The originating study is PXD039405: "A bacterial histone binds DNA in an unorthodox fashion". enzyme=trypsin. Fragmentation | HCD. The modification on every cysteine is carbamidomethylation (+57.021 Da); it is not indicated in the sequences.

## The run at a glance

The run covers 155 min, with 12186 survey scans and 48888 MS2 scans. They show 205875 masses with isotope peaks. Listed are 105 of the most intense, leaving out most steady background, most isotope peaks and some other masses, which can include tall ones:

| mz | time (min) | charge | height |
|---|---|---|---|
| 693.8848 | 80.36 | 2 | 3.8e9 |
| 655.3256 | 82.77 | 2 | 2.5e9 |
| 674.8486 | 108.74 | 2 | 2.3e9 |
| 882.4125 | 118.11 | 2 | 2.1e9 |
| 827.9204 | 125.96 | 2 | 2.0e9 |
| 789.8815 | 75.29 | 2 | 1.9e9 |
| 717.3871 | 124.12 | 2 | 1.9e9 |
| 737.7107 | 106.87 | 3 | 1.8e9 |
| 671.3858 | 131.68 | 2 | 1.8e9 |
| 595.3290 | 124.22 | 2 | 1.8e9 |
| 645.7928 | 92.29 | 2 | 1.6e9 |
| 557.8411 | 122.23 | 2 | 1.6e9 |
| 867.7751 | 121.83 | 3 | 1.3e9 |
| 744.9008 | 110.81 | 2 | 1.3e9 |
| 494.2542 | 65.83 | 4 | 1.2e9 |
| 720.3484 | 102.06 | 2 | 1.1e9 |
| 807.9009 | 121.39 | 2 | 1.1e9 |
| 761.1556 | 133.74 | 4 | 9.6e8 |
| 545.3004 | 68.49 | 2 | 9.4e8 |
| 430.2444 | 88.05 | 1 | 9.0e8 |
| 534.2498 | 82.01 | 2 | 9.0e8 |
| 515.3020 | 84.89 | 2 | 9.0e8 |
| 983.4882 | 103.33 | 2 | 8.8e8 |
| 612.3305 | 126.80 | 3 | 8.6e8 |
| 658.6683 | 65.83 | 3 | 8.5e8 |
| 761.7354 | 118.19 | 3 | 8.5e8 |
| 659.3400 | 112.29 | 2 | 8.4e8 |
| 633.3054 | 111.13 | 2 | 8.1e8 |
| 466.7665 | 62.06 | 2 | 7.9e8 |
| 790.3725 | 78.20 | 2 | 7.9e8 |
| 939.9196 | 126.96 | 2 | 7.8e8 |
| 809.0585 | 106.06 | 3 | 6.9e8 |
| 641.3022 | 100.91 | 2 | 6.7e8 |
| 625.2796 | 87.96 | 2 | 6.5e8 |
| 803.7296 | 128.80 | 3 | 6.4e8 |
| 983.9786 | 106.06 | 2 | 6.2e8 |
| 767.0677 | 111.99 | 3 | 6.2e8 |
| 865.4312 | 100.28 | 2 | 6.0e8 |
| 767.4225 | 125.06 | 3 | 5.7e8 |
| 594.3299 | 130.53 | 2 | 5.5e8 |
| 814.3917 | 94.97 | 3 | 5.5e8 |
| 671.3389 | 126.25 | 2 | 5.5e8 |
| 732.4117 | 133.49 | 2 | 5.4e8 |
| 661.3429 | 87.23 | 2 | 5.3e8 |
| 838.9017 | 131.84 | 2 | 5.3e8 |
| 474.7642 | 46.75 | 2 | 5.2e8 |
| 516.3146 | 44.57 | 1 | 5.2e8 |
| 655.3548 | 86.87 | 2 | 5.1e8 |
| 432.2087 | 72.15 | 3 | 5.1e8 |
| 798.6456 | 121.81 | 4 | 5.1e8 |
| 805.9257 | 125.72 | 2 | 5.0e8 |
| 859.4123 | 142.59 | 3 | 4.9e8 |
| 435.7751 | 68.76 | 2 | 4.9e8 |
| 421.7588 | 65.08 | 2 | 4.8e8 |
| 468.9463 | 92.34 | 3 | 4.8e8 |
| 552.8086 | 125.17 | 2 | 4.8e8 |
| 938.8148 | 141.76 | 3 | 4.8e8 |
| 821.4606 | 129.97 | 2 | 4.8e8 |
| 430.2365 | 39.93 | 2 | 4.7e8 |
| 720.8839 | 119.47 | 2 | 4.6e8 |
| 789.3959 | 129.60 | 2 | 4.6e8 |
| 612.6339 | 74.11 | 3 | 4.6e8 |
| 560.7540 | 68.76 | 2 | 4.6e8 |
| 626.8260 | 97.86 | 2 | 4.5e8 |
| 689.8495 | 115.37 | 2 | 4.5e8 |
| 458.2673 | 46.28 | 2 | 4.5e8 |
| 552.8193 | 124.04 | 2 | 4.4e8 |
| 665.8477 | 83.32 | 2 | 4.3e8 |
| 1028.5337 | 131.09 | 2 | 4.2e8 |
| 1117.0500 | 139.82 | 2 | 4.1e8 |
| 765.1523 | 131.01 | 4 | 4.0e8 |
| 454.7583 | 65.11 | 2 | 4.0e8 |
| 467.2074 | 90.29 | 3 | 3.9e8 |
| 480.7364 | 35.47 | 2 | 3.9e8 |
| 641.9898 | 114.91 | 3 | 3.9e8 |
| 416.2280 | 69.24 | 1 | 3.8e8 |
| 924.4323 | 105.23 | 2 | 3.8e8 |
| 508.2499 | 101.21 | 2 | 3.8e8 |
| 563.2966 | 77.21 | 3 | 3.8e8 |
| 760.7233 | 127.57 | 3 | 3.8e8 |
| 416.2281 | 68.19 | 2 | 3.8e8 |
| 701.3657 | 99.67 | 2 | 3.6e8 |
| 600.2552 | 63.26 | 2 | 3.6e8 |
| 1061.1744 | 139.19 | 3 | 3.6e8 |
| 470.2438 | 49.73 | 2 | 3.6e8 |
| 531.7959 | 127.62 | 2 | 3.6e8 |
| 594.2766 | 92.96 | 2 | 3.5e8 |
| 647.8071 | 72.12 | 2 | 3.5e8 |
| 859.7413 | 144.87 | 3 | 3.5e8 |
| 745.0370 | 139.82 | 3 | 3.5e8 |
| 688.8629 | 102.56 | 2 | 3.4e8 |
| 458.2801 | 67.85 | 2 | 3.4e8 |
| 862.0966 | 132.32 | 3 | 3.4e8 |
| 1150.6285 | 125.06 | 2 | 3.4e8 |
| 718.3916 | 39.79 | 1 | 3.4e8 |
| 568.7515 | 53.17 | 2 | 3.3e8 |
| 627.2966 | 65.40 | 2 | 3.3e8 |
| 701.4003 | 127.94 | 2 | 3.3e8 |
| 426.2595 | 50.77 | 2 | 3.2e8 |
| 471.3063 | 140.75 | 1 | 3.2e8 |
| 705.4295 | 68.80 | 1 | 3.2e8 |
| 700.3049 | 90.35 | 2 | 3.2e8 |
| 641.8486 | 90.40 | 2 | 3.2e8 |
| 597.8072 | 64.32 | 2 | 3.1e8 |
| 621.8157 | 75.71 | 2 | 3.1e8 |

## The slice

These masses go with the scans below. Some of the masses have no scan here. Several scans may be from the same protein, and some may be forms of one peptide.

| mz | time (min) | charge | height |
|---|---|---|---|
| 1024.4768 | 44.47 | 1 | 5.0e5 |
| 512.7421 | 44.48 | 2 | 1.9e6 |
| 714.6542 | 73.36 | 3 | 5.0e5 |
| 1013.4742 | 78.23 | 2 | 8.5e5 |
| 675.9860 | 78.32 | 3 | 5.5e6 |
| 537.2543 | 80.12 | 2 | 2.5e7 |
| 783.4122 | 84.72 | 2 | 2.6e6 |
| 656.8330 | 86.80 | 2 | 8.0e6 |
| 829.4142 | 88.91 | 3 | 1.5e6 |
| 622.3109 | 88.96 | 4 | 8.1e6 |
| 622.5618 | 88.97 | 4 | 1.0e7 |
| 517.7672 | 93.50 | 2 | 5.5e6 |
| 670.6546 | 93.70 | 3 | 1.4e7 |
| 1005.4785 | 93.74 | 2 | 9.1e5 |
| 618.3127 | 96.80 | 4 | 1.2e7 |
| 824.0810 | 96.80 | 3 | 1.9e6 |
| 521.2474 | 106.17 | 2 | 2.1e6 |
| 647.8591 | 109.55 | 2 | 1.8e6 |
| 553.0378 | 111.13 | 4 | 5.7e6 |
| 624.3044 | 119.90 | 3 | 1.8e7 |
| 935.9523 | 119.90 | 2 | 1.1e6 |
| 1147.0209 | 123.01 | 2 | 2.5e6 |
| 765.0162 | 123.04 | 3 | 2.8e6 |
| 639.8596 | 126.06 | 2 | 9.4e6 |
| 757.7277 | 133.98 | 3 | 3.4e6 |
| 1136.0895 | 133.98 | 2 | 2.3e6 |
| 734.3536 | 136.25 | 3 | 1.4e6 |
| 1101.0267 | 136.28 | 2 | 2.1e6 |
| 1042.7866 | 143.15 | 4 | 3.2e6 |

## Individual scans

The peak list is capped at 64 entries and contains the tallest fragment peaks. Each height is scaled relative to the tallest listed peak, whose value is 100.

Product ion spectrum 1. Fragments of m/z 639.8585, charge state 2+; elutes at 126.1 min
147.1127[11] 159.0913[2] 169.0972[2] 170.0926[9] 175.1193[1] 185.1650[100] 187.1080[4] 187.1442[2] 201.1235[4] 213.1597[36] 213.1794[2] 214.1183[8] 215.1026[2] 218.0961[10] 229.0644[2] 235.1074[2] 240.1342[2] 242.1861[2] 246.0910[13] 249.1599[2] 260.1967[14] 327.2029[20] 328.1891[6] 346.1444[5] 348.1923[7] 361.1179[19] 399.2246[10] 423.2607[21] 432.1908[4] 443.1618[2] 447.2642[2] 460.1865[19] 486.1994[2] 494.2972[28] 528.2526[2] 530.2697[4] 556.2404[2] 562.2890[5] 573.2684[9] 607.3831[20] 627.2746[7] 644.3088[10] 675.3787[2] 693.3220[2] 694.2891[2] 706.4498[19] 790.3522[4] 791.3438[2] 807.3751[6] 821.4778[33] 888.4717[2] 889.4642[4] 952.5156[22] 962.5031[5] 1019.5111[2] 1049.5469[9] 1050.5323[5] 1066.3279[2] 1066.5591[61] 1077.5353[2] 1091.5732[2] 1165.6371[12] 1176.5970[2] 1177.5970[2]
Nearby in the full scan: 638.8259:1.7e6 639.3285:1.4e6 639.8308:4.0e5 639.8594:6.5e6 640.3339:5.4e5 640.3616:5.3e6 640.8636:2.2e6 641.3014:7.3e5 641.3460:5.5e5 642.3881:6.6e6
Ranked matches:
#1 IVNMDVIAYLK (0.99)
Fragment annotation: y1 at 147.1127 | a2 at 185.1650 | int(DV-CO) at 187.1080 | b2 at 213.1597 | int(VN) at 214.1183 | int(DV) at 215.1026 | int(NM-CO) at 218.0961 | int(AY) at 235.1074 | y2-H2O at 242.1861 | int(NM) at 246.0910 | y2 at 260.1967 | b3 at 327.2029 | int(DVI) at 328.1891 | int(MDV) at 346.1444 | int(IAY) at 348.1923 | int(NMD) at 361.1179 | int(DVIA) at 399.2246 | y3 at 423.2607 | int(VNMD) at 460.1865 | y4 at 494.2972 | b5-NH3 at 556.2404 | b5 at 573.2684 | y5 at 607.3831 | y6 at 706.4498 | y7 at 821.4778 | y8 at 952.5156 | y9 at 1066.5591 | y10 at 1165.6371

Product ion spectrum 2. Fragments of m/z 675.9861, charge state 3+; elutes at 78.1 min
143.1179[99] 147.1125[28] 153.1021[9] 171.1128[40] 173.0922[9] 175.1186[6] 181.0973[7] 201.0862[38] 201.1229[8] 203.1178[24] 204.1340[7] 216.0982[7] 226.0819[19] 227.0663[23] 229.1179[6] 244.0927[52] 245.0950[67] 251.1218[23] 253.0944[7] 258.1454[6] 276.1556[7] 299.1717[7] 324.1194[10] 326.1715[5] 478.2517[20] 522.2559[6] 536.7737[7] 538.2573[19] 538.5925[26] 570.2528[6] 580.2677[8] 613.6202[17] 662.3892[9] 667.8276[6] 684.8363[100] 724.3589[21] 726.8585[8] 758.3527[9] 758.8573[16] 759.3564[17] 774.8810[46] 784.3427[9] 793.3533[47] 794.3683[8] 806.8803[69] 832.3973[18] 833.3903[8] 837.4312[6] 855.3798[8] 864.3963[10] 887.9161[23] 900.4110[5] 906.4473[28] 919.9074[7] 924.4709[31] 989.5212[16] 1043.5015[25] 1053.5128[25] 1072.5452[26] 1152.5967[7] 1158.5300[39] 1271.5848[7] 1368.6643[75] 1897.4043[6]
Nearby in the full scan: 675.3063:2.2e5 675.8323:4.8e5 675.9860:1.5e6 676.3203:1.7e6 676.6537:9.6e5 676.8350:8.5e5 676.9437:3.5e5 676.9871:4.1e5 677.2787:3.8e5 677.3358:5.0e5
Ranked matches:
#1 GLQDPM[Oxidation]PIDHIDAETTEK (0.99)
Fragment annotation: a2 at 143.1179 | y1 at 147.1125 | b2-H2O at 153.1021 | b2 at 171.1128 | int(AE-CO) at 173.0922 | int(AE) at 201.0862 | int(ID-CO) at 201.1229 | int(QD-CO) at 216.0982 | int(ID) at 229.1179 | int(QD) at 244.0927 | int(PM[Oxidation]) at 245.0950 | int(DH) at 253.0944 | y2-H2O at 258.1454 | y2 at 276.1556 | b3 at 299.1717 | int(PID) at 326.1715 | y4 at 478.2517 | y9(2+) at 522.2559 | y12(2+) at 684.8363 | y13(2+) at 758.3527 | y13(2+) isotope at 758.8573 | y13(2+) 2nd isotope at 759.3564 | y14-CH4SO(2+) at 774.8810 | y7 at 793.3533 | y14(2+) at 806.8803 | y15-CH4SO(2+) at 832.3973 | y15(2+) at 864.3963 | y8 at 906.4473 | y16-NH3(2+) at 919.9074 | y9 at 1043.5015 | y10 at 1158.5300 | y12 at 1368.6643

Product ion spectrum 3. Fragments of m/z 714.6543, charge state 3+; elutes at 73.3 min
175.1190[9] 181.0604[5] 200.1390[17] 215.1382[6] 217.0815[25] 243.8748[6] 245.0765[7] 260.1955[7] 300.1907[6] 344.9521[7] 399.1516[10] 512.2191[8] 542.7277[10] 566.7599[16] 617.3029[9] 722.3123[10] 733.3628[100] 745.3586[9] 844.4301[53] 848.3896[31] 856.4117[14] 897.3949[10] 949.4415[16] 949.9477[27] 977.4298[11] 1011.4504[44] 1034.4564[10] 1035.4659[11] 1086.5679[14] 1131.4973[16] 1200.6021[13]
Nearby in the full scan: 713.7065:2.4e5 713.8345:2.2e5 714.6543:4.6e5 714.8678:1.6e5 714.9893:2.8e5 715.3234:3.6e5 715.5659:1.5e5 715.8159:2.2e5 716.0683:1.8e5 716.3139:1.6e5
Ranked matches: unassigned

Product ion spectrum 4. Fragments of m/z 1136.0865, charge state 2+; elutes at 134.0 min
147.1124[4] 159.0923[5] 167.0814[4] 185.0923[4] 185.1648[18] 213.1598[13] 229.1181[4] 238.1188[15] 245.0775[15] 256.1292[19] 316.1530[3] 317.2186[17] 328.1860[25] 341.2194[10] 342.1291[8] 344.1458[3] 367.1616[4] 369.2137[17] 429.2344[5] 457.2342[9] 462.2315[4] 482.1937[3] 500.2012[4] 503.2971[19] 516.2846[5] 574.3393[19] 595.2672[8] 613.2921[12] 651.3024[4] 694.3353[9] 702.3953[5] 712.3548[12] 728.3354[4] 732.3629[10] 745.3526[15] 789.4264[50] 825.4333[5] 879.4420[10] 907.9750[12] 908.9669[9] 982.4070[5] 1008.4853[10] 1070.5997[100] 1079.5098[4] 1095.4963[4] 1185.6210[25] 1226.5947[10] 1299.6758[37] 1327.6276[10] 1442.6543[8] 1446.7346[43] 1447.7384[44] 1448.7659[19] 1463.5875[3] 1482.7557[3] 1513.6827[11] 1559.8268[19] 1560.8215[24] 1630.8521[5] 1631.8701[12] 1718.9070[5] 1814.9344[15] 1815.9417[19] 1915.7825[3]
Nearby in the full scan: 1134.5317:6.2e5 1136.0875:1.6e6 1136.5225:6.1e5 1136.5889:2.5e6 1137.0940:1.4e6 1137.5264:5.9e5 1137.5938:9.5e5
Ranked matches:
#1 VIDEPSALFNDPAISQAWGLK (0.99)
Fragment annotation: y1 at 147.1124 | imm(W) at 159.0923 | int(PS-H2O) at 167.0814 | int(PS) at 185.0923 | a2 at 185.1648 | b2 at 213.1598 | int(ID) at 229.1181 | int(PSA-H2O) at 238.1188 | int(DE) at 245.0775 | int(PSA) at 256.1292 | y3 at 317.2186 | b3 at 328.1860 | int(DEP) at 342.1291 | int(PSAL) at 369.2137 | a4 at 429.2344 | b4 at 457.2342 | y4 at 503.2971 | int(PSALF) at 516.2846 | y5 at 574.3393 | b7-H2O at 694.3353 | y6 at 702.3953 | b7 at 712.3548 | y7 at 789.4264 | b8 at 825.4333 | y17(2+) at 907.9750 | y10 at 1070.5997 | y11 at 1185.6210 | y12 at 1299.6758 | y13 at 1446.7346 | y13 isotope at 1447.7384 | b14 at 1482.7557 | y14 at 1559.8268 | y14 isotope at 1560.8215 | y15 at 1630.8521 | y17 at 1814.9344 | y17 isotope at 1815.9417

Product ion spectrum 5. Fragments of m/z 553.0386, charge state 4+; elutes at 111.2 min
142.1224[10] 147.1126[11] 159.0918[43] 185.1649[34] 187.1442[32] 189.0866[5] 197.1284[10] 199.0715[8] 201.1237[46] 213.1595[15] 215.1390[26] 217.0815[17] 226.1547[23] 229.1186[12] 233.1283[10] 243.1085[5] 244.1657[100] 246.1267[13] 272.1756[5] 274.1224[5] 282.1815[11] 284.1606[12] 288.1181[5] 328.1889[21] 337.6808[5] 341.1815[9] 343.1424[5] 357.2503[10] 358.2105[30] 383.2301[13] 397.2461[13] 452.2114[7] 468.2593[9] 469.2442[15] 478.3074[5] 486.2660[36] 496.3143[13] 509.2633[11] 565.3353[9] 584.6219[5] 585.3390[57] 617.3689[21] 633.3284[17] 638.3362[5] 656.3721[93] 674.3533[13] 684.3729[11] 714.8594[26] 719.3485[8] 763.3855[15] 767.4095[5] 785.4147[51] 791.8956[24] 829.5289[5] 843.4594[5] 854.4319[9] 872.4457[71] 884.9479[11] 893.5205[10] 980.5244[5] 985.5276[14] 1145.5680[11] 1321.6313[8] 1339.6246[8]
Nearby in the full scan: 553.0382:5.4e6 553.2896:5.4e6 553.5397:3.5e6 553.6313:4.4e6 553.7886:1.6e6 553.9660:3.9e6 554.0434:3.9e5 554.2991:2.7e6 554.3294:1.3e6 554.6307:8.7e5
Ranked matches:
#1 VLDIWGPYGLDHEDNKLPK (0.99)
Fragment annotation: y1 at 147.1126 | imm(W) at 159.0918 | a2 at 185.1649 | b2 at 213.1595 | y2-H2O at 226.1547 | y2 at 244.1657 | b3 at 328.1889 | y3 at 357.2503 | y13(3+) at 509.2633 | y11(2+) at 633.3284 | b6 at 684.3729 | y12(2+) at 714.8594 | y13(2+) at 763.3855 | y14(2+) at 791.8956 | y7 at 843.4594 | y15(2+) at 884.9479 | y8 at 980.5244

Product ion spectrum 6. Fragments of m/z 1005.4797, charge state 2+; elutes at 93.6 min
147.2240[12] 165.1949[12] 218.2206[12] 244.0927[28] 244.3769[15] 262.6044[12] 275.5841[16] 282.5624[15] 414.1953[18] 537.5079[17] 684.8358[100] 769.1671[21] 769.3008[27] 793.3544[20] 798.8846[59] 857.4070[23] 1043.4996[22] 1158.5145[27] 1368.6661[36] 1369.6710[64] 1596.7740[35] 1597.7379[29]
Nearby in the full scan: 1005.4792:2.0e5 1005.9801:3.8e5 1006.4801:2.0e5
Against scan 2, the neutral mass is about 15.99 Da lighter. Recurring here: that scan's y7, y9, y10, y12 and y12(2+). Shifted by that mass, divided by the ion's charge: scan 2's y14(2+) to 798.8846.
Ranked matches:
#1 GLQDPMPIDHIDAETTEK (0.90)
Fragment annotation: int(QD) at 244.0927 | b4 at 414.1953 | y12(2+) at 684.8358 | y7 at 793.3544 | y14(2+) at 798.8846 | y9 at 1043.4996 | y10 at 1158.5145 | y12 at 1368.6661 | y14 at 1596.7740

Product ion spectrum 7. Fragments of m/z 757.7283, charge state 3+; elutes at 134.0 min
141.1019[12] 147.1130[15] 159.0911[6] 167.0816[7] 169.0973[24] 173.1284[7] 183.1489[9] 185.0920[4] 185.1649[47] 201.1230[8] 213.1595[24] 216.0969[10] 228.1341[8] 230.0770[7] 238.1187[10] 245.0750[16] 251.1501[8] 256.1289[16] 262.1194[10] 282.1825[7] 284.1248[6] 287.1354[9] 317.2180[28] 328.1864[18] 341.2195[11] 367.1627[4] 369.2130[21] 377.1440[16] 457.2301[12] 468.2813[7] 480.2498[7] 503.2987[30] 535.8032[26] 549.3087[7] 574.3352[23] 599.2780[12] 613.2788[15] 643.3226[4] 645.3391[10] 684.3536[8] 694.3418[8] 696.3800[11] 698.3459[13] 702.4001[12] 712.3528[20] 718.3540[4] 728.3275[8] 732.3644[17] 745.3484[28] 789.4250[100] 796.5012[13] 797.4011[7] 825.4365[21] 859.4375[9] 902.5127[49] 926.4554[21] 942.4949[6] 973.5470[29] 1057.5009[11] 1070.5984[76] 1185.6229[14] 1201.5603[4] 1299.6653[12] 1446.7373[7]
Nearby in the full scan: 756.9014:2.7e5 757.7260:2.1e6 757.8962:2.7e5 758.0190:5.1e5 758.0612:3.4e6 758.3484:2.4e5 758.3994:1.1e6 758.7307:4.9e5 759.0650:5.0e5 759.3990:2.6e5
Same neutral mass as scan 4, at another charge and at about the same time. The peaks in common include that scan's y4, y5, y6, y7, y10, y11, y12 and y13.
Ranked matches:
#1 VIDEPSALFNDPAISQAWGLK (0.99)
Fragment annotation: int(PA-CO) at 141.1019 | y1 at 147.1130 | imm(W) at 159.0911 | int(PS-H2O) at 167.0816 | int(PA) at 169.0973 | int(IS-CO) at 173.1284 | int(PS) at 185.0920 | a2 at 185.1649 | int(IS) at 201.1230 | b2 at 213.1595 | int(SQ) at 216.0969 | int(ND) at 230.0770 | int(PSA-H2O) at 238.1187 | int(DE) at 245.0750 | int(PSA) at 256.1289 | int(FN) at 262.1194 | int(PAI) at 282.1825 | int(DPA) at 284.1248 | int(SQA) at 287.1354 | y3 at 317.2180 | b3 at 328.1864 | int(PSAL) at 369.2130 | int(FND) at 377.1440 | b4 at 457.2301 | y4 at 503.2987 | y10(2+) at 535.8032 | y5 at 574.3352 | a7 at 684.3536 | b7-H2O at 694.3418 | y6 at 702.4001 | b7 at 712.3528 | y7 at 789.4250 | b8 at 825.4365 | y8 at 902.5127 | y9 at 973.5470 | y10 at 1070.5984 | y11 at 1185.6229 | y12 at 1299.6653 | y13 at 1446.7373

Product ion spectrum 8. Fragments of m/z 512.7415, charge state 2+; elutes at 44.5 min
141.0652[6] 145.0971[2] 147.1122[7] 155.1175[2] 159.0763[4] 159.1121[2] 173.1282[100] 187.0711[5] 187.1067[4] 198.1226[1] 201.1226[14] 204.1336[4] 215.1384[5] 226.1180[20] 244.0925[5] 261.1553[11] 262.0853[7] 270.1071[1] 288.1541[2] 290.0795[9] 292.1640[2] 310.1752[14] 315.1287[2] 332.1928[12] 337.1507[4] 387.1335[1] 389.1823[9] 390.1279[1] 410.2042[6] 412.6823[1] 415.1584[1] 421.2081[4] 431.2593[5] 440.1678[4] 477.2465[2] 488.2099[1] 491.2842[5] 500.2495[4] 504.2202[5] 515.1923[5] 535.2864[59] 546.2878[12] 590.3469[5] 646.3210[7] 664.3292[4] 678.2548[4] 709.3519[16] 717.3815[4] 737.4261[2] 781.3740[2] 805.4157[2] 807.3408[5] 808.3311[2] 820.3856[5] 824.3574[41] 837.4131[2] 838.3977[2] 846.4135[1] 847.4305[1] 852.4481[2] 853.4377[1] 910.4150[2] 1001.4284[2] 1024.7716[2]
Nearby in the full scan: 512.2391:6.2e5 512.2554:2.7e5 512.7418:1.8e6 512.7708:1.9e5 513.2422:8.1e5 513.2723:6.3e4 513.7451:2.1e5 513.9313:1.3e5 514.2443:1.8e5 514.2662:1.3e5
Ranked matches:
#1 TVCEPQYK (0.99)
Fragment annotation: y1 at 147.1122 | a2 at 173.1282 | int(PQ-CO) at 198.1226 | b2 at 201.1226 | int(PQ) at 226.1180 | int(CE-CO) at 262.0853 | int(CE) at 290.0795 | y2-H2O at 292.1640 | y2 at 310.1752 | int(CEP) at 387.1335 | int(PQY) at 389.1823 | y6(2+) at 412.6823 | y3-NH3 at 421.2081 | int(CEPQ) at 515.1923 | y4 at 535.2864 | y5-H2O at 646.3210 | y5 at 664.3292 | y6 at 824.3574

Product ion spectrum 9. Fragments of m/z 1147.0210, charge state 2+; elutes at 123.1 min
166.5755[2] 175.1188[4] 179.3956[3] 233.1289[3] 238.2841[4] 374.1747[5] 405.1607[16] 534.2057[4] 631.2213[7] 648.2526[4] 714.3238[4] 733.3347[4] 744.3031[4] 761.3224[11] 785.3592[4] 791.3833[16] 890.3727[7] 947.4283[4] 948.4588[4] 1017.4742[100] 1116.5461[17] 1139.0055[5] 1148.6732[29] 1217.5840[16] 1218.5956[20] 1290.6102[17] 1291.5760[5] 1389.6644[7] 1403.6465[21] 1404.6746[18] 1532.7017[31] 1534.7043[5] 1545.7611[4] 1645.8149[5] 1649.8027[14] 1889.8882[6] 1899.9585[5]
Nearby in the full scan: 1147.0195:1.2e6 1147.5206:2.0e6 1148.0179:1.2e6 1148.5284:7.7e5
Ranked matches:
#1 CPFENIEWTVPEGGGGPQYR (0.99)
Fragment annotation: y1 at 175.1188 | int(PFE) at 374.1747 | b3 at 405.1607 | b4 at 534.2057 | b5-NH3 at 631.2213 | b5 at 648.2526 | a6 at 733.3347 | b6-NH3 at 744.3031 | b6 at 761.3224 | y8 at 791.3833 | b7 at 890.3727 | y10 at 1017.4742 | y11 at 1116.5461 | y12 at 1217.5840 | y12 isotope at 1218.5956 | y13 at 1403.6465 | y14 at 1532.7017 | y15 at 1645.8149

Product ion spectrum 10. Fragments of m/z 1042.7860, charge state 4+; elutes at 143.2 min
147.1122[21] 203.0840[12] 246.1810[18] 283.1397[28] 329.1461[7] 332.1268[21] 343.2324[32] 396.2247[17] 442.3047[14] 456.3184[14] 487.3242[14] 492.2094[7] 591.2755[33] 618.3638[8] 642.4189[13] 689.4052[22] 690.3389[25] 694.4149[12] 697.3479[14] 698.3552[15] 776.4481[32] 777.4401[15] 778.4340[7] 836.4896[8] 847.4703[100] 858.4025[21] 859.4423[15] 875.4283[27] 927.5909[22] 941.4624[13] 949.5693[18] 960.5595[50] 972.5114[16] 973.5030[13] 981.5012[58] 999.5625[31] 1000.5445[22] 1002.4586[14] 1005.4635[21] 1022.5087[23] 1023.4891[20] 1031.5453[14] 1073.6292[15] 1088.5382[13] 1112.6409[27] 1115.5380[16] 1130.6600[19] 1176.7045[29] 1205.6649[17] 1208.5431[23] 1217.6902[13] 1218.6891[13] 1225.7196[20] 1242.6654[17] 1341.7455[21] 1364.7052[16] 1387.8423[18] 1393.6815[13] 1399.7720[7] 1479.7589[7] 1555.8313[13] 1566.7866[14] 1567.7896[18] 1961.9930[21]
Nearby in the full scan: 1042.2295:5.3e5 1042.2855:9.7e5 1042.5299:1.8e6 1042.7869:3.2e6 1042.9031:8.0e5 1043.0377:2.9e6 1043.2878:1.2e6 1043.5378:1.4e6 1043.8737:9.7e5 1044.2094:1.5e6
Ranked matches: no confident match

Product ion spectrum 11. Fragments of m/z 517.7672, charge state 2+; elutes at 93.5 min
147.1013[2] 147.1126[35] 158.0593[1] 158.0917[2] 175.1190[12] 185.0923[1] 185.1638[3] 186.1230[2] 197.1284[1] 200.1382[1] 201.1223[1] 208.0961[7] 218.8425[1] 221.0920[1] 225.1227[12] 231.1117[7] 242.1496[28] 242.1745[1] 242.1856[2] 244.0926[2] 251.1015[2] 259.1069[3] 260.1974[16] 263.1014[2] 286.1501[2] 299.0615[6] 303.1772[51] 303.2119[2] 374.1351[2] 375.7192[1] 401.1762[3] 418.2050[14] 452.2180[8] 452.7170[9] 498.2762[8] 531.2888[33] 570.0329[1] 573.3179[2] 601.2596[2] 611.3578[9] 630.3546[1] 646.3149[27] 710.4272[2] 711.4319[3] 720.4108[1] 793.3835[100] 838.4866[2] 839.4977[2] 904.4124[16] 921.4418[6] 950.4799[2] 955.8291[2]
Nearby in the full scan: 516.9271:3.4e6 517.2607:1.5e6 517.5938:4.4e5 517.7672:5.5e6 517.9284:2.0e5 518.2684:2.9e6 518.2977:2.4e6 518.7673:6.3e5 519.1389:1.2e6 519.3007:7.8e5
Ranked matches:
#1 LQFDIDGAR (0.99)
Fragment annotation: y1-NH3 at 158.0917 | y1 at 175.1190 | b2-NH3 at 225.1227 | b2 at 242.1496 | int(DGA) at 244.0926 | int(FD) at 263.1014 | y3-NH3 at 286.1501 | y3 at 303.1772 | y4-NH3 at 401.1762 | y4 at 418.2050 | y8-H2O(2+) at 452.2180 | y8-H2O(2+) isotope at 452.7170 | y5 at 531.2888 | y6 at 646.3149 | y7 at 793.3835 | y8-NH3 at 904.4124 | y8 at 921.4418

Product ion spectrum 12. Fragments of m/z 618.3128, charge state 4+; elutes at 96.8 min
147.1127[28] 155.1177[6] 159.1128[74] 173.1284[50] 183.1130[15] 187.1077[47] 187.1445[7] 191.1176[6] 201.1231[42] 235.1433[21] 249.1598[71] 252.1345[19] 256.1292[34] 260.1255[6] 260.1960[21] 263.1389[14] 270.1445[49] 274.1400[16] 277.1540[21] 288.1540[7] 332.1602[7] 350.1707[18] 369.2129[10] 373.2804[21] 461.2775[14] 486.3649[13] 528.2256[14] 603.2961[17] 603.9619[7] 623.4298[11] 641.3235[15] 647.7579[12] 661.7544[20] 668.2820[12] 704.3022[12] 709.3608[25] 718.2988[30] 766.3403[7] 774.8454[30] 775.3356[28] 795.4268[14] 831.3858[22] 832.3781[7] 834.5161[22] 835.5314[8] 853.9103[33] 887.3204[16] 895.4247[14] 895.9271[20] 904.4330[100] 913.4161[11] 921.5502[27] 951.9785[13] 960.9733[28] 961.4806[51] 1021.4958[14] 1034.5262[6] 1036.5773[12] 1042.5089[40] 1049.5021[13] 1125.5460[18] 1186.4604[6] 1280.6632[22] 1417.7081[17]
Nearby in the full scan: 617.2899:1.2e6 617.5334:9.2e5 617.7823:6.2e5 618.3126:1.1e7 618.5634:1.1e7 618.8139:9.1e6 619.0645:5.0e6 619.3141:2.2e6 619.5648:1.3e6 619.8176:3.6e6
Ranked matches:
#1 LSSVYLTGTMHDEDSPNHLILK (0.99)
Fragment annotation: y1 at 147.1127 | int(SV-CO) at 159.1128 | a2 at 173.1284 | b2-H2O at 183.1130 | int(SV) at 187.1077 | y3(2+) at 187.1445 | b2 at 201.1231 | int(VY-CO) at 235.1433 | int(YL-CO) at 249.1598 | int(SSV-H2O) at 256.1292 | int(TGT) at 260.1255 | y2 at 260.1960 | int(VY) at 263.1389 | b3-H2O at 270.1445 | int(SSV) at 274.1400 | int(YL) at 277.1540 | b3 at 288.1540 | int(SVY-H2O) at 332.1602 | int(SVY) at 350.1707 | b4-H2O at 369.2129 | y3 at 373.2804 | y8(2+) at 461.2775 | y4 at 486.3649 | y16(3+) at 603.2961 | y5 at 623.4298 | y12(2+) at 709.3608 | b14-H2O(2+) at 766.3403 | b14(2+) at 775.3356 | y7 at 834.5161 | y15(2+) at 853.9103 | y16-H2O(2+) at 895.4247 | y16-NH3(2+) at 895.9271 | y16(2+) at 904.4330 | y8 at 921.5502 | y17-H2O(2+) at 951.9785 | y17(2+) at 960.9733 | y17(2+) isotope at 961.4806 | y9 at 1036.5773 | y18(2+) at 1042.5089 | y11 at 1280.6632 | y12 at 1417.7081

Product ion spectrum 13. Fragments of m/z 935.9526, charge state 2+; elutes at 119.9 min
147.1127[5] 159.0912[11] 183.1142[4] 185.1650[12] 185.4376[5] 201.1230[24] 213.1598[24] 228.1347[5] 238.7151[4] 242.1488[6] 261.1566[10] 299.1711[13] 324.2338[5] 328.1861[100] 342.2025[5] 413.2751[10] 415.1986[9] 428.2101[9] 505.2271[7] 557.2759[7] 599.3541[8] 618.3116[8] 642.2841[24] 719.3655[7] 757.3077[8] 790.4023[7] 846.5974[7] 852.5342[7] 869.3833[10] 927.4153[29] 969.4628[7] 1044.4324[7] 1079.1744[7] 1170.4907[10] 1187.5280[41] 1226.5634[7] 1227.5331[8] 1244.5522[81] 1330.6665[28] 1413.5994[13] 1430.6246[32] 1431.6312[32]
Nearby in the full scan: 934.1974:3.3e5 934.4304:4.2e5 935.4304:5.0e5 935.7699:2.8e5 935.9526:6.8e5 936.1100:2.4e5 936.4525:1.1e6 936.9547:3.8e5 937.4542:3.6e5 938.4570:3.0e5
Compared with scan 5, the neutral mass is about 338.23 Da lighter. Shared peaks include that scan's b2, b3 and y1. Shifted by that mass: that scan's y7 to 505.2271 (y4 here), y8 to 642.2841 (y5 here).
Ranked matches:
#1 VLDIWGPYGLDHEDNK (0.99)
Fragment annotation: y1 at 147.1127 | imm(W) at 159.0912 | a2 at 185.1650 | b2 at 213.1598 | y2 at 261.1566 | b3 at 328.1861 | int(LDI) at 342.2025 | int(DIW) at 415.1986 | y4 at 505.2271 | y5 at 642.2841 | y6 at 757.3077 | y8 at 927.4153 | y10 at 1187.5280 | y11-NH3 at 1227.5331 | y11 at 1244.5522 | y12-NH3 at 1413.5994 | y12 at 1430.6246 | y12 isotope at 1431.6312

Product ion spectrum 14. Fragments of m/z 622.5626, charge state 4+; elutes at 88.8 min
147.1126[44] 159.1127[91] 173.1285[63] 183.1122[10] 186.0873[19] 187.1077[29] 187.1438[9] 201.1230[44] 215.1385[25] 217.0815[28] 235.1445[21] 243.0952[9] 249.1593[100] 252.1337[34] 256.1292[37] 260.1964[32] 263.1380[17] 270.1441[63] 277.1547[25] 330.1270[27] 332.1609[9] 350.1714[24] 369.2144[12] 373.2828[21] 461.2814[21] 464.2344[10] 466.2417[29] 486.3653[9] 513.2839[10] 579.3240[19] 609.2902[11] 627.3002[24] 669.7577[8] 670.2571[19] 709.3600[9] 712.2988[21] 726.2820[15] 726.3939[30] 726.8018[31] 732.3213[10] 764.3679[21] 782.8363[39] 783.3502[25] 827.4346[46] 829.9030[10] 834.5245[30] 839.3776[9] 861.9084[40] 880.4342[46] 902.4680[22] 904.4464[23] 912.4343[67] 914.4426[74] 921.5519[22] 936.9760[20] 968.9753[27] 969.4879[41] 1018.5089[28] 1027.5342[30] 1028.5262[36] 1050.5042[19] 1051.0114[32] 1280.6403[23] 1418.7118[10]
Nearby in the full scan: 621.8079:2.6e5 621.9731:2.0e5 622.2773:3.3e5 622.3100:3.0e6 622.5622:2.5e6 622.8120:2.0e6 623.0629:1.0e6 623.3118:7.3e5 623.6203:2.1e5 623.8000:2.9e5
Ranked matches:
#1 LSSVYLTGTM[Oxidation]HDEDSPNHLILK isolated at M+1 (0.99)
Fragment annotation: y1 at 147.1126 | a2 at 173.1285 | b2-H2O at 183.1122 | y3(2+) at 187.1438 | b2 at 201.1230 | y2 at 260.1964 | b3-H2O at 270.1441 | int(SVY-H2O) at 332.1609 | int(SVY) at 350.1714 | b4-H2O at 369.2144 | y3 at 373.2828 | y8(2+) at 461.2814 | y4 at 486.3653 | y12(2+) at 709.3600 | b14(2+) at 783.3502 | y7 at 834.5245 | y15(2+) at 861.9084 | y16-CH4SO(2+) at 880.4342 | y16(2+) at 912.4343 | y8 at 921.5519 | y17-CH4SO(2+) at 936.9760 | y17(2+) at 968.9753 | y18-CH4SO(2+) at 1018.5089 | y18(2+) at 1050.5042 | y18(2+) isotope at 1051.0114 | y11 at 1280.6403

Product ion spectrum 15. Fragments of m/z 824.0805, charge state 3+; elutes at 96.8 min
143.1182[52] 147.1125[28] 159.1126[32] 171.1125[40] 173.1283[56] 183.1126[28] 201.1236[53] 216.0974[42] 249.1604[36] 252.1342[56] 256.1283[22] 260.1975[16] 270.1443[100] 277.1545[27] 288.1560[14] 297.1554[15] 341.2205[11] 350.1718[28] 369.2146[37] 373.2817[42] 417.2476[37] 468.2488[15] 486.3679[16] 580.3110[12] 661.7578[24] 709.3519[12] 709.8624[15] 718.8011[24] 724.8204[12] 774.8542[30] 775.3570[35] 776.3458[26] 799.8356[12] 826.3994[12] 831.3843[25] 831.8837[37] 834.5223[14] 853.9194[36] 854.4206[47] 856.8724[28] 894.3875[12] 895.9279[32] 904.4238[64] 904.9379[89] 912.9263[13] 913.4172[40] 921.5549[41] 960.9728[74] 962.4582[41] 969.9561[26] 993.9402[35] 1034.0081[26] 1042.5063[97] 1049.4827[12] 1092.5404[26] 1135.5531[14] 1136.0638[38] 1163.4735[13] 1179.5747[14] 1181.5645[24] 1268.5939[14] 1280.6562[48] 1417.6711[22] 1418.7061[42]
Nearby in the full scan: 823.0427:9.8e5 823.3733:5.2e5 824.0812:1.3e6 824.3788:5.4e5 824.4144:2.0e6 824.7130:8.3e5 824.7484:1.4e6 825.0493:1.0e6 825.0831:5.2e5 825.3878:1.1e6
Same neutral mass as scan 12, in a different charge state and at about the same time. Shared peaks include that scan's y7, y8, y11, y12(2+), y15(2+), y16(2+), y17(2+) and y18(2+).
Ranked matches:
#1 LSSVYLTGTMHDEDSPNHLILK (0.99)
Fragment annotation: y1 at 147.1125 | a2 at 173.1283 | b2-H2O at 183.1126 | b2 at 201.1236 | int(YL-CO) at 249.1604 | y2 at 260.1975 | b3-H2O at 270.1443 | int(YL) at 277.1545 | b3 at 288.1560 | int(SVY) at 350.1718 | b4-H2O at 369.2146 | y3 at 373.2817 | y4 at 486.3679 | y12(2+) at 709.3519 | b14(2+) at 775.3570 | y7 at 834.5223 | y15(2+) at 853.9194 | y15(2+) isotope at 854.4206 | y16-NH3(2+) at 895.9279 | y16(2+) at 904.4238 | y8 at 921.5549 | y17(2+) at 960.9728 | y18-NH3(2+) at 1034.0081 | y18(2+) at 1042.5063 | b19(2+) at 1049.4827 | y20(2+) at 1135.5531 | y11 at 1280.6562

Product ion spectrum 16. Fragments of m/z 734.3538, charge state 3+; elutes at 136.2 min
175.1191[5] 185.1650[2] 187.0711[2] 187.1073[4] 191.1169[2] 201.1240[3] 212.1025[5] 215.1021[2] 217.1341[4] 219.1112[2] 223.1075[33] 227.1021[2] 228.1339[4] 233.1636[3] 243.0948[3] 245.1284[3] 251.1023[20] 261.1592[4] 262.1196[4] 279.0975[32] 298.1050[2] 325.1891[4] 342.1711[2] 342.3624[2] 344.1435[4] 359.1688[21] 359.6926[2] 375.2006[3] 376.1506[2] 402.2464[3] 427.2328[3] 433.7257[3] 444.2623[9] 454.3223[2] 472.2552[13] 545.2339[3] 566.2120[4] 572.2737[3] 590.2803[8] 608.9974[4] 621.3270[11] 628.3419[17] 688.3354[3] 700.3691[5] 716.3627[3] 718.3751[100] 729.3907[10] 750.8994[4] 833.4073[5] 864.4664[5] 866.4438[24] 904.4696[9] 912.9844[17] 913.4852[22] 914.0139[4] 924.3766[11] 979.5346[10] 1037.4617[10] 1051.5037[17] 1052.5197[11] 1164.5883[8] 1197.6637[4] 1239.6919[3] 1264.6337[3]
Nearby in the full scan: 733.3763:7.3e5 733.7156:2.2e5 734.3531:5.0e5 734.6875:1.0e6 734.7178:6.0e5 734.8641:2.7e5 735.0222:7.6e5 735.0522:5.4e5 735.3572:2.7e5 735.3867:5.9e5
Ranked matches:
#1 SYEGEPFNIIFADPPFTEK (0.90)
Fragment annotation: int(EG) at 187.0711 | int(FA-CO) at 191.1169 | int(PF-CO) at 217.1341 | int(FA) at 219.1112 | a2 at 223.1075 | int(EP) at 227.1021 | int(NI) at 228.1339 | int(IF-CO) at 233.1636 | int(PF) at 245.1284 | b2 at 251.1023 | int(IF) at 261.1592 | int(FN) at 262.1196 | y6(2+) at 359.6926 | int(FNI) at 375.2006 | int(PFNI) at 472.2552 | b5 at 566.2120 | int(PPFTE) at 572.2737 | y5 at 621.3270 | y6-H2O at 700.3691 | y6 at 718.3751 | y7 at 833.4073 | b8 at 924.3766 | b9 at 1037.4617 | y9 at 1051.5037 | y10 at 1164.5883

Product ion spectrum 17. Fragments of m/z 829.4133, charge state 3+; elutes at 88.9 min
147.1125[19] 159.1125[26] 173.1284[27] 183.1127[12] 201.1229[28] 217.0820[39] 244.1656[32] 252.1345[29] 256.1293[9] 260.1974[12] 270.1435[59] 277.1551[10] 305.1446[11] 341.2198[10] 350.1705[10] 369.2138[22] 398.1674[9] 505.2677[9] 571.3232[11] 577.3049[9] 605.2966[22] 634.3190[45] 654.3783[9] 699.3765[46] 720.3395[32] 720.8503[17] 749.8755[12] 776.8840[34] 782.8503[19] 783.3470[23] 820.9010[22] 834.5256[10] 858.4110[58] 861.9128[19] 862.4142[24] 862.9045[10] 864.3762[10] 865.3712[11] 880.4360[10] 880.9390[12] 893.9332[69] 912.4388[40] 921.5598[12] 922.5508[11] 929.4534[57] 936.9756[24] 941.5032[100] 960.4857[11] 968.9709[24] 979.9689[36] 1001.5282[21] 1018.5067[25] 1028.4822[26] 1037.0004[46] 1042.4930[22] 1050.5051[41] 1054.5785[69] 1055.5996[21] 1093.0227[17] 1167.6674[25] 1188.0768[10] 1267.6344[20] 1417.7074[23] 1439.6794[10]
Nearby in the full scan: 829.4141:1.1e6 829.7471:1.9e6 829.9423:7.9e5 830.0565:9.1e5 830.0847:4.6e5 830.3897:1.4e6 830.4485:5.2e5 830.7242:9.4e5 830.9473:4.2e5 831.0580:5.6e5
Against scan 12, this peptide measures about 16.00 Da heavier. Recurring here: that scan's b2, y1, y2, y7, y8 and y12. Shifted by that mass, divided by the ion's charge: that scan's b14(2+) to 783.3470, y15(2+) to 861.9128, y16(2+) to 912.4388, y17(2+) to 968.9709, y18(2+) to 1050.5051.
Ranked matches:
#1 LSSVYLTGTM[Oxidation]HDEDSPNHLILK (0.90)
Fragment annotation: y1 at 147.1125 | a2 at 173.1284 | b2-H2O at 183.1127 | b2 at 201.1229 | y2 at 260.1974 | b3-H2O at 270.1435 | int(SVY) at 350.1705 | b4-H2O at 369.2138 | b14(2+) at 783.3470 | y7 at 834.5256 | y15(2+) at 861.9128 | y15(2+) isotope at 862.4142 | y16-CH4SO(2+) at 880.4360 | y16-CH4SO(2+) isotope at 880.9390 | y16(2+) at 912.4388 | y8 at 921.5598 | y17-CH4SO(2+) at 936.9756 | y17(2+) at 968.9709 | y18-CH4SO(2+) at 1018.5067 | y18(2+) at 1050.5051 | y12 at 1417.7074
Looks chimeric with: VGSTM[Oxidation]IILEGAGGAAAPK (2+), giving y2 at 244.1656 | y7 at 571.3232 | b6 at 605.2966 | y9 at 699.3765 | y11 at 941.5032

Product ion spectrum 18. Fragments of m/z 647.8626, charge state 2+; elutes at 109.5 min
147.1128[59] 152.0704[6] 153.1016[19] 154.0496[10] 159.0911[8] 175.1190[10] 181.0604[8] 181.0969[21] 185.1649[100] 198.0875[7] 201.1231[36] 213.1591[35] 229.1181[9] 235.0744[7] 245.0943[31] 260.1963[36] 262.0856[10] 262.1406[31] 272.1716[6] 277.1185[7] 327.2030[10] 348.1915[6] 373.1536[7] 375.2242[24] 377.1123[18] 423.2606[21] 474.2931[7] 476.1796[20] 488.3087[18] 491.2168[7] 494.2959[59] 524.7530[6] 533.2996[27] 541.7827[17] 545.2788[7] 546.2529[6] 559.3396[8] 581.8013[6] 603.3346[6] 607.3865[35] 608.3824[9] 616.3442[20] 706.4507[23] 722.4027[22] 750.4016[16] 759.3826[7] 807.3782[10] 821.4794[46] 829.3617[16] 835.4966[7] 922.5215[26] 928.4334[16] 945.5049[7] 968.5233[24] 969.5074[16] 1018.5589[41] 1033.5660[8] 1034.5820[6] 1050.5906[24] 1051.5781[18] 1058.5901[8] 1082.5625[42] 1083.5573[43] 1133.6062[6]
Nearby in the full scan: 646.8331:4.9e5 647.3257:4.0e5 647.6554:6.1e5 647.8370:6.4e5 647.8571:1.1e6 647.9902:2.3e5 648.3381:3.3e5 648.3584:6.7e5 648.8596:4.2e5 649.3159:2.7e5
Relative to scan 1, this peptide measures about 16.01 Da heavier. Shared peaks include that scan's b3, y1, y2, y3, y4, y5, y6 and y7. Shifted by that mass: that scan's y8 to 968.5233, y9 to 1082.5625.
Ranked matches:
#1 IVNM[Oxidation]DVIAYLK (0.90)
Fragment annotation: y1 at 147.1128 | a2 at 185.1649 | b2 at 213.1591 | y2 at 260.1963 | int(NM[Oxidation]) at 262.0856 | b3 at 327.2030 | int(IAY) at 348.1915 | int(NM[Oxidation]D) at 377.1123 | y3 at 423.2606 | int(VNM[Oxidation]D) at 476.1796 | y4 at 494.2959 | y9(2+) at 541.7827 | y5 at 607.3865 | y6 at 706.4507 | y7 at 821.4794 | y8 at 968.5233 | y9-CH4SO at 1018.5589 | y9 at 1082.5625 | y9 isotope at 1083.5573

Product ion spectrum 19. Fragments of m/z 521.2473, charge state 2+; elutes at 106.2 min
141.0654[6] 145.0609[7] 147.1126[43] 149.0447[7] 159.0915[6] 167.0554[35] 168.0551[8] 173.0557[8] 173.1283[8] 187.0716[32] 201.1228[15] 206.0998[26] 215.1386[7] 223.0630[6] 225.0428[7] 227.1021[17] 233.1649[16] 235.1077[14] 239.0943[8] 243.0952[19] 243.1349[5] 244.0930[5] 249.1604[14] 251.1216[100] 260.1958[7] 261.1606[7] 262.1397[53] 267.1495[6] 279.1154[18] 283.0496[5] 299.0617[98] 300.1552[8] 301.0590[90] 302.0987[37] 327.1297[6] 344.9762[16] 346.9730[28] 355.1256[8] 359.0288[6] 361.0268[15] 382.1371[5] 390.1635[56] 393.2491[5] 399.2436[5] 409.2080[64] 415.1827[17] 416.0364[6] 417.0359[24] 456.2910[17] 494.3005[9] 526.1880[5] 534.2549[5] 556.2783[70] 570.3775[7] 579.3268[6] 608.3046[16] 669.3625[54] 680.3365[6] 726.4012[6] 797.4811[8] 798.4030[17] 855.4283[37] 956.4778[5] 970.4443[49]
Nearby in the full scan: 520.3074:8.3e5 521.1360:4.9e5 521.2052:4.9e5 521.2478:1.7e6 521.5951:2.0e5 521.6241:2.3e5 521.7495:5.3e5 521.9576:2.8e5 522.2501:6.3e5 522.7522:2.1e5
Ranked matches:
#1 ADGELFFDK (0.99)
Fragment annotation: y1 at 147.1126 | b2 at 187.0716 | b3 at 244.0930 | y2 at 262.1397 | int(GEL) at 300.1552 | int(DGE) at 302.0987 | b4-H2O at 355.1256 | y3 at 409.2080 | int(DGEL) at 415.1827 | y4 at 556.2783 | y5 at 669.3625 | y6 at 798.4030 | y7 at 855.4283 | y8 at 970.4443

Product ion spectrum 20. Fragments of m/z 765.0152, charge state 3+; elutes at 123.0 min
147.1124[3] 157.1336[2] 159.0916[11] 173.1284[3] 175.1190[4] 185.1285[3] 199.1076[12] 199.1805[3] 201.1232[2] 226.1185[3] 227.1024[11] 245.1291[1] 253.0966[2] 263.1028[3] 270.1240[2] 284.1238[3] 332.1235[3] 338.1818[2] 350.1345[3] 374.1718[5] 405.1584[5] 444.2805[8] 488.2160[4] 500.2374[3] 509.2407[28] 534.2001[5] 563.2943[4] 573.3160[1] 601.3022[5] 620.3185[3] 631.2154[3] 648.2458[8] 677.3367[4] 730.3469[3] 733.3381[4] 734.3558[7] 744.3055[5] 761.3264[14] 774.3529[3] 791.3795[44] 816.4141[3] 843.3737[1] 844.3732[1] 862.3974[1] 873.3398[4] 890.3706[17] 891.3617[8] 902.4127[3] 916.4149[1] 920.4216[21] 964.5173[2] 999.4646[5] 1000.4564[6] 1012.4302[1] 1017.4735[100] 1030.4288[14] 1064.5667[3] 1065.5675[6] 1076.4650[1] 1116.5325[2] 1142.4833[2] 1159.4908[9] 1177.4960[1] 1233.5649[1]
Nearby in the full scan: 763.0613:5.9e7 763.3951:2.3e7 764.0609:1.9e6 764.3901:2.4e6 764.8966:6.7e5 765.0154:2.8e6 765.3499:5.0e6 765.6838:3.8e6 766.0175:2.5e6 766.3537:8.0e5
Same neutral mass as scan 9, at another charge and at about the same time. Recurring here: scan 9's b4, b5, b6, b7, y1, y8, y10 and y11.
Ranked matches:
#1 CPFENIEWTVPEGGGGPQYR (0.99)
Fragment annotation: imm(W) at 159.0916 | int(TV-CO) at 173.1284 | y1 at 175.1190 | int(PE-CO) at 199.1076 | int(TV) at 201.1232 | int(PQ) at 226.1185 | int(PE) at 227.1024 | int(PF) at 245.1291 | int(PEG) at 284.1238 | y2 at 338.1818 | int(PFE) at 374.1718 | b3 at 405.1584 | int(PFEN) at 488.2160 | y10-H2O(2+) at 500.2374 | y10(2+) at 509.2407 | b4 at 534.2001 | y4 at 563.2943 | int(PFENI) at 601.3022 | y5 at 620.3185 | b5-NH3 at 631.2154 | b5 at 648.2458 | y6 at 677.3367 | a6 at 733.3381 | y7 at 734.3558 | b6-NH3 at 744.3055 | b6 at 761.3264 | y8-NH3 at 774.3529 | y8 at 791.3795 | b7-NH3 at 873.3398 | b7 at 890.3706 | y9-H2O at 902.4127 | y9 at 920.4216 | y10-H2O at 999.4646 | y10-NH3 at 1000.4564 | y10 at 1017.4735 | y11 at 1116.5325 | b9-H2O at 1159.4908 | b9 at 1177.4960

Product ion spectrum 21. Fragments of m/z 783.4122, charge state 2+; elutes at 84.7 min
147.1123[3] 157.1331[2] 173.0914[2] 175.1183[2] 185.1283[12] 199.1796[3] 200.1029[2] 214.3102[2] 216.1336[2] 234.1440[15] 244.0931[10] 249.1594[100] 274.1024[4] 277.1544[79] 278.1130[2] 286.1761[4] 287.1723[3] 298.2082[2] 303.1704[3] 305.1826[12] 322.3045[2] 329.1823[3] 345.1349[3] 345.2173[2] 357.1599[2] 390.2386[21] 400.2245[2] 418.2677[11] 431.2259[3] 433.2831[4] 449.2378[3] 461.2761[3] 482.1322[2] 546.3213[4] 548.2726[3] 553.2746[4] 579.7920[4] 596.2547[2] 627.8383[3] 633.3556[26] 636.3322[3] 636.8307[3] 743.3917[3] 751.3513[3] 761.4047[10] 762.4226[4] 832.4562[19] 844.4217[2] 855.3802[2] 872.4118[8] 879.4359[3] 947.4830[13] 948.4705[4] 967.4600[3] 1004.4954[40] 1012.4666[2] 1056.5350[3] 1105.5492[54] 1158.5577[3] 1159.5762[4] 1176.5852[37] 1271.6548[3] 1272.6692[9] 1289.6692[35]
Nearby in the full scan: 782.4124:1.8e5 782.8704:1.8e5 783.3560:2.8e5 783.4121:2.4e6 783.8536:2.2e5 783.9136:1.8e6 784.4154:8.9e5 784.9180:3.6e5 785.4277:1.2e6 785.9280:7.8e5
Ranked matches:
#1 YILATGDAQSQLASK (0.99)
Fragment annotation: y1 at 147.1123 | int(LA-CO) at 157.1331 | int(AT) at 173.0914 | int(LA) at 185.1283 | int(AQ) at 200.1029 | y2-H2O at 216.1336 | y2 at 234.1440 | int(GDA) at 244.0931 | a2 at 249.1594 | int(TGD) at 274.1024 | b2 at 277.1544 | int(LAT) at 286.1761 | y3-H2O at 287.1723 | y3 at 305.1826 | int(SQL) at 329.1823 | b3 at 390.2386 | y4 at 418.2677 | a4 at 433.2831 | b4 at 461.2761 | y5 at 546.3213 | y11(2+) at 553.2746 | y12-H2O(2+) at 579.7920 | y6 at 633.3556 | y13-H2O(2+) at 636.3322 | y13-NH3(2+) at 636.8307 | y7-H2O at 743.3917 | y7 at 761.4047 | y8 at 832.4562 | y9 at 947.4830 | y10 at 1004.4954 | y11 at 1105.5492 | y12-H2O at 1158.5577 | y12-NH3 at 1159.5762 | y12 at 1176.5852 | y13-H2O at 1271.6548 | y13 at 1289.6692

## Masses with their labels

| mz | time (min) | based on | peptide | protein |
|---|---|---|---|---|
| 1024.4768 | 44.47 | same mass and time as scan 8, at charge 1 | TVCEPQYK | etf-QO |
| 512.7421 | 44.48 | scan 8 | TVCEPQYK | etf-QO |
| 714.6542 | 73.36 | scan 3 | unassigned | - |
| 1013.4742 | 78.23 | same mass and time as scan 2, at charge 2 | GLQDPM[Oxidation]PIDHIDAETTEK | etf-QO |
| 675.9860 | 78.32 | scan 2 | GLQDPM[Oxidation]PIDHIDAETTEK | etf-QO |
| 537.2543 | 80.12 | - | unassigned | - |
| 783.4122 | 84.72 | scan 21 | YILATGDAQSQLASK | Serine protease/subtilase (Q6MNH2) |
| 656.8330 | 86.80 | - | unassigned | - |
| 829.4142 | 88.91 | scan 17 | LSSVYLTGTM[Oxidation]HDEDSPNHLILK | etf-QO |
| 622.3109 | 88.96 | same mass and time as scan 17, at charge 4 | LSSVYLTGTM[Oxidation]HDEDSPNHLILK | etf-QO |
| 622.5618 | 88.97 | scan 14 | LSSVYLTGTM[Oxidation]HDEDSPNHLILK isolated at M+1 | etf-QO |
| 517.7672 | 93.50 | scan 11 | LQFDIDGAR | Uncharacterized protein (Q6MQ61) |
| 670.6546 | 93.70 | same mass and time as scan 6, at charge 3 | GLQDPMPIDHIDAETTEK | etf-QO |
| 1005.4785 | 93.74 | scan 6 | GLQDPMPIDHIDAETTEK | etf-QO |
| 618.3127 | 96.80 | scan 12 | LSSVYLTGTMHDEDSPNHLILK | etf-QO |
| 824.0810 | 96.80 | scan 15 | LSSVYLTGTMHDEDSPNHLILK | etf-QO |
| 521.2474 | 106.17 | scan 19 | ADGELFFDK | etf-QO |
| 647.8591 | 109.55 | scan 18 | IVNM[Oxidation]DVIAYLK | Uncharacterized protein (Q6MQ61) |
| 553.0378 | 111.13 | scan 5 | VLDIWGPYGLDHEDNKLPK | etf-QO |
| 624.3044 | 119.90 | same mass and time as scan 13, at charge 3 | VLDIWGPYGLDHEDNK | etf-QO |
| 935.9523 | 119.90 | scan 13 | VLDIWGPYGLDHEDNK | etf-QO |
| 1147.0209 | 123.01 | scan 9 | CPFENIEWTVPEGGGGPQYR | etf-QO |
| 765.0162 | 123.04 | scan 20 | CPFENIEWTVPEGGGGPQYR | etf-QO |
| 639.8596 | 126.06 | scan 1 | IVNMDVIAYLK | Uncharacterized protein (Q6MQ61) |
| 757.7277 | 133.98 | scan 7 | VIDEPSALFNDPAISQAWGLK | Serine protease/subtilase (Q6MNH2) |
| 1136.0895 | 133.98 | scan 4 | VIDEPSALFNDPAISQAWGLK | Serine protease/subtilase (Q6MNH2) |
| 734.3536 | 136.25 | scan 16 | SYEGEPFNIIFADPPFTEK | Uncharacterized protein (Q6MQ61) |
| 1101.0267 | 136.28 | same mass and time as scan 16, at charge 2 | SYEGEPFNIIFADPPFTEK | Uncharacterized protein (Q6MQ61) |
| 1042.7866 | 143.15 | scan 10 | unassigned | - |

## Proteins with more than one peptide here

- Scans 1, 11, 16 and 18: 3 peptides of Uncharacterized protein (Bd0622, Q6MQ61). These scans cover residues 36-44 and 96-125 of its 199 residues.
- Scans 2, 5, 6, 8, 9, 12, 13, 14, 15, 17, 19 and 20: 7 peptides of Electron transfer flavoprotein-ubiquinone oxidoreductase (etf-QO, Q6MPB3). These scans cover residues 433-500, 507-514 and 557-576 of its 578 residues.
- Scans 4, 7 and 21: 2 peptides of Serine protease/subtilase (Bd1283, Q6MNH2). These scans cover residues 68-88 and 365-379 of its 467 residues.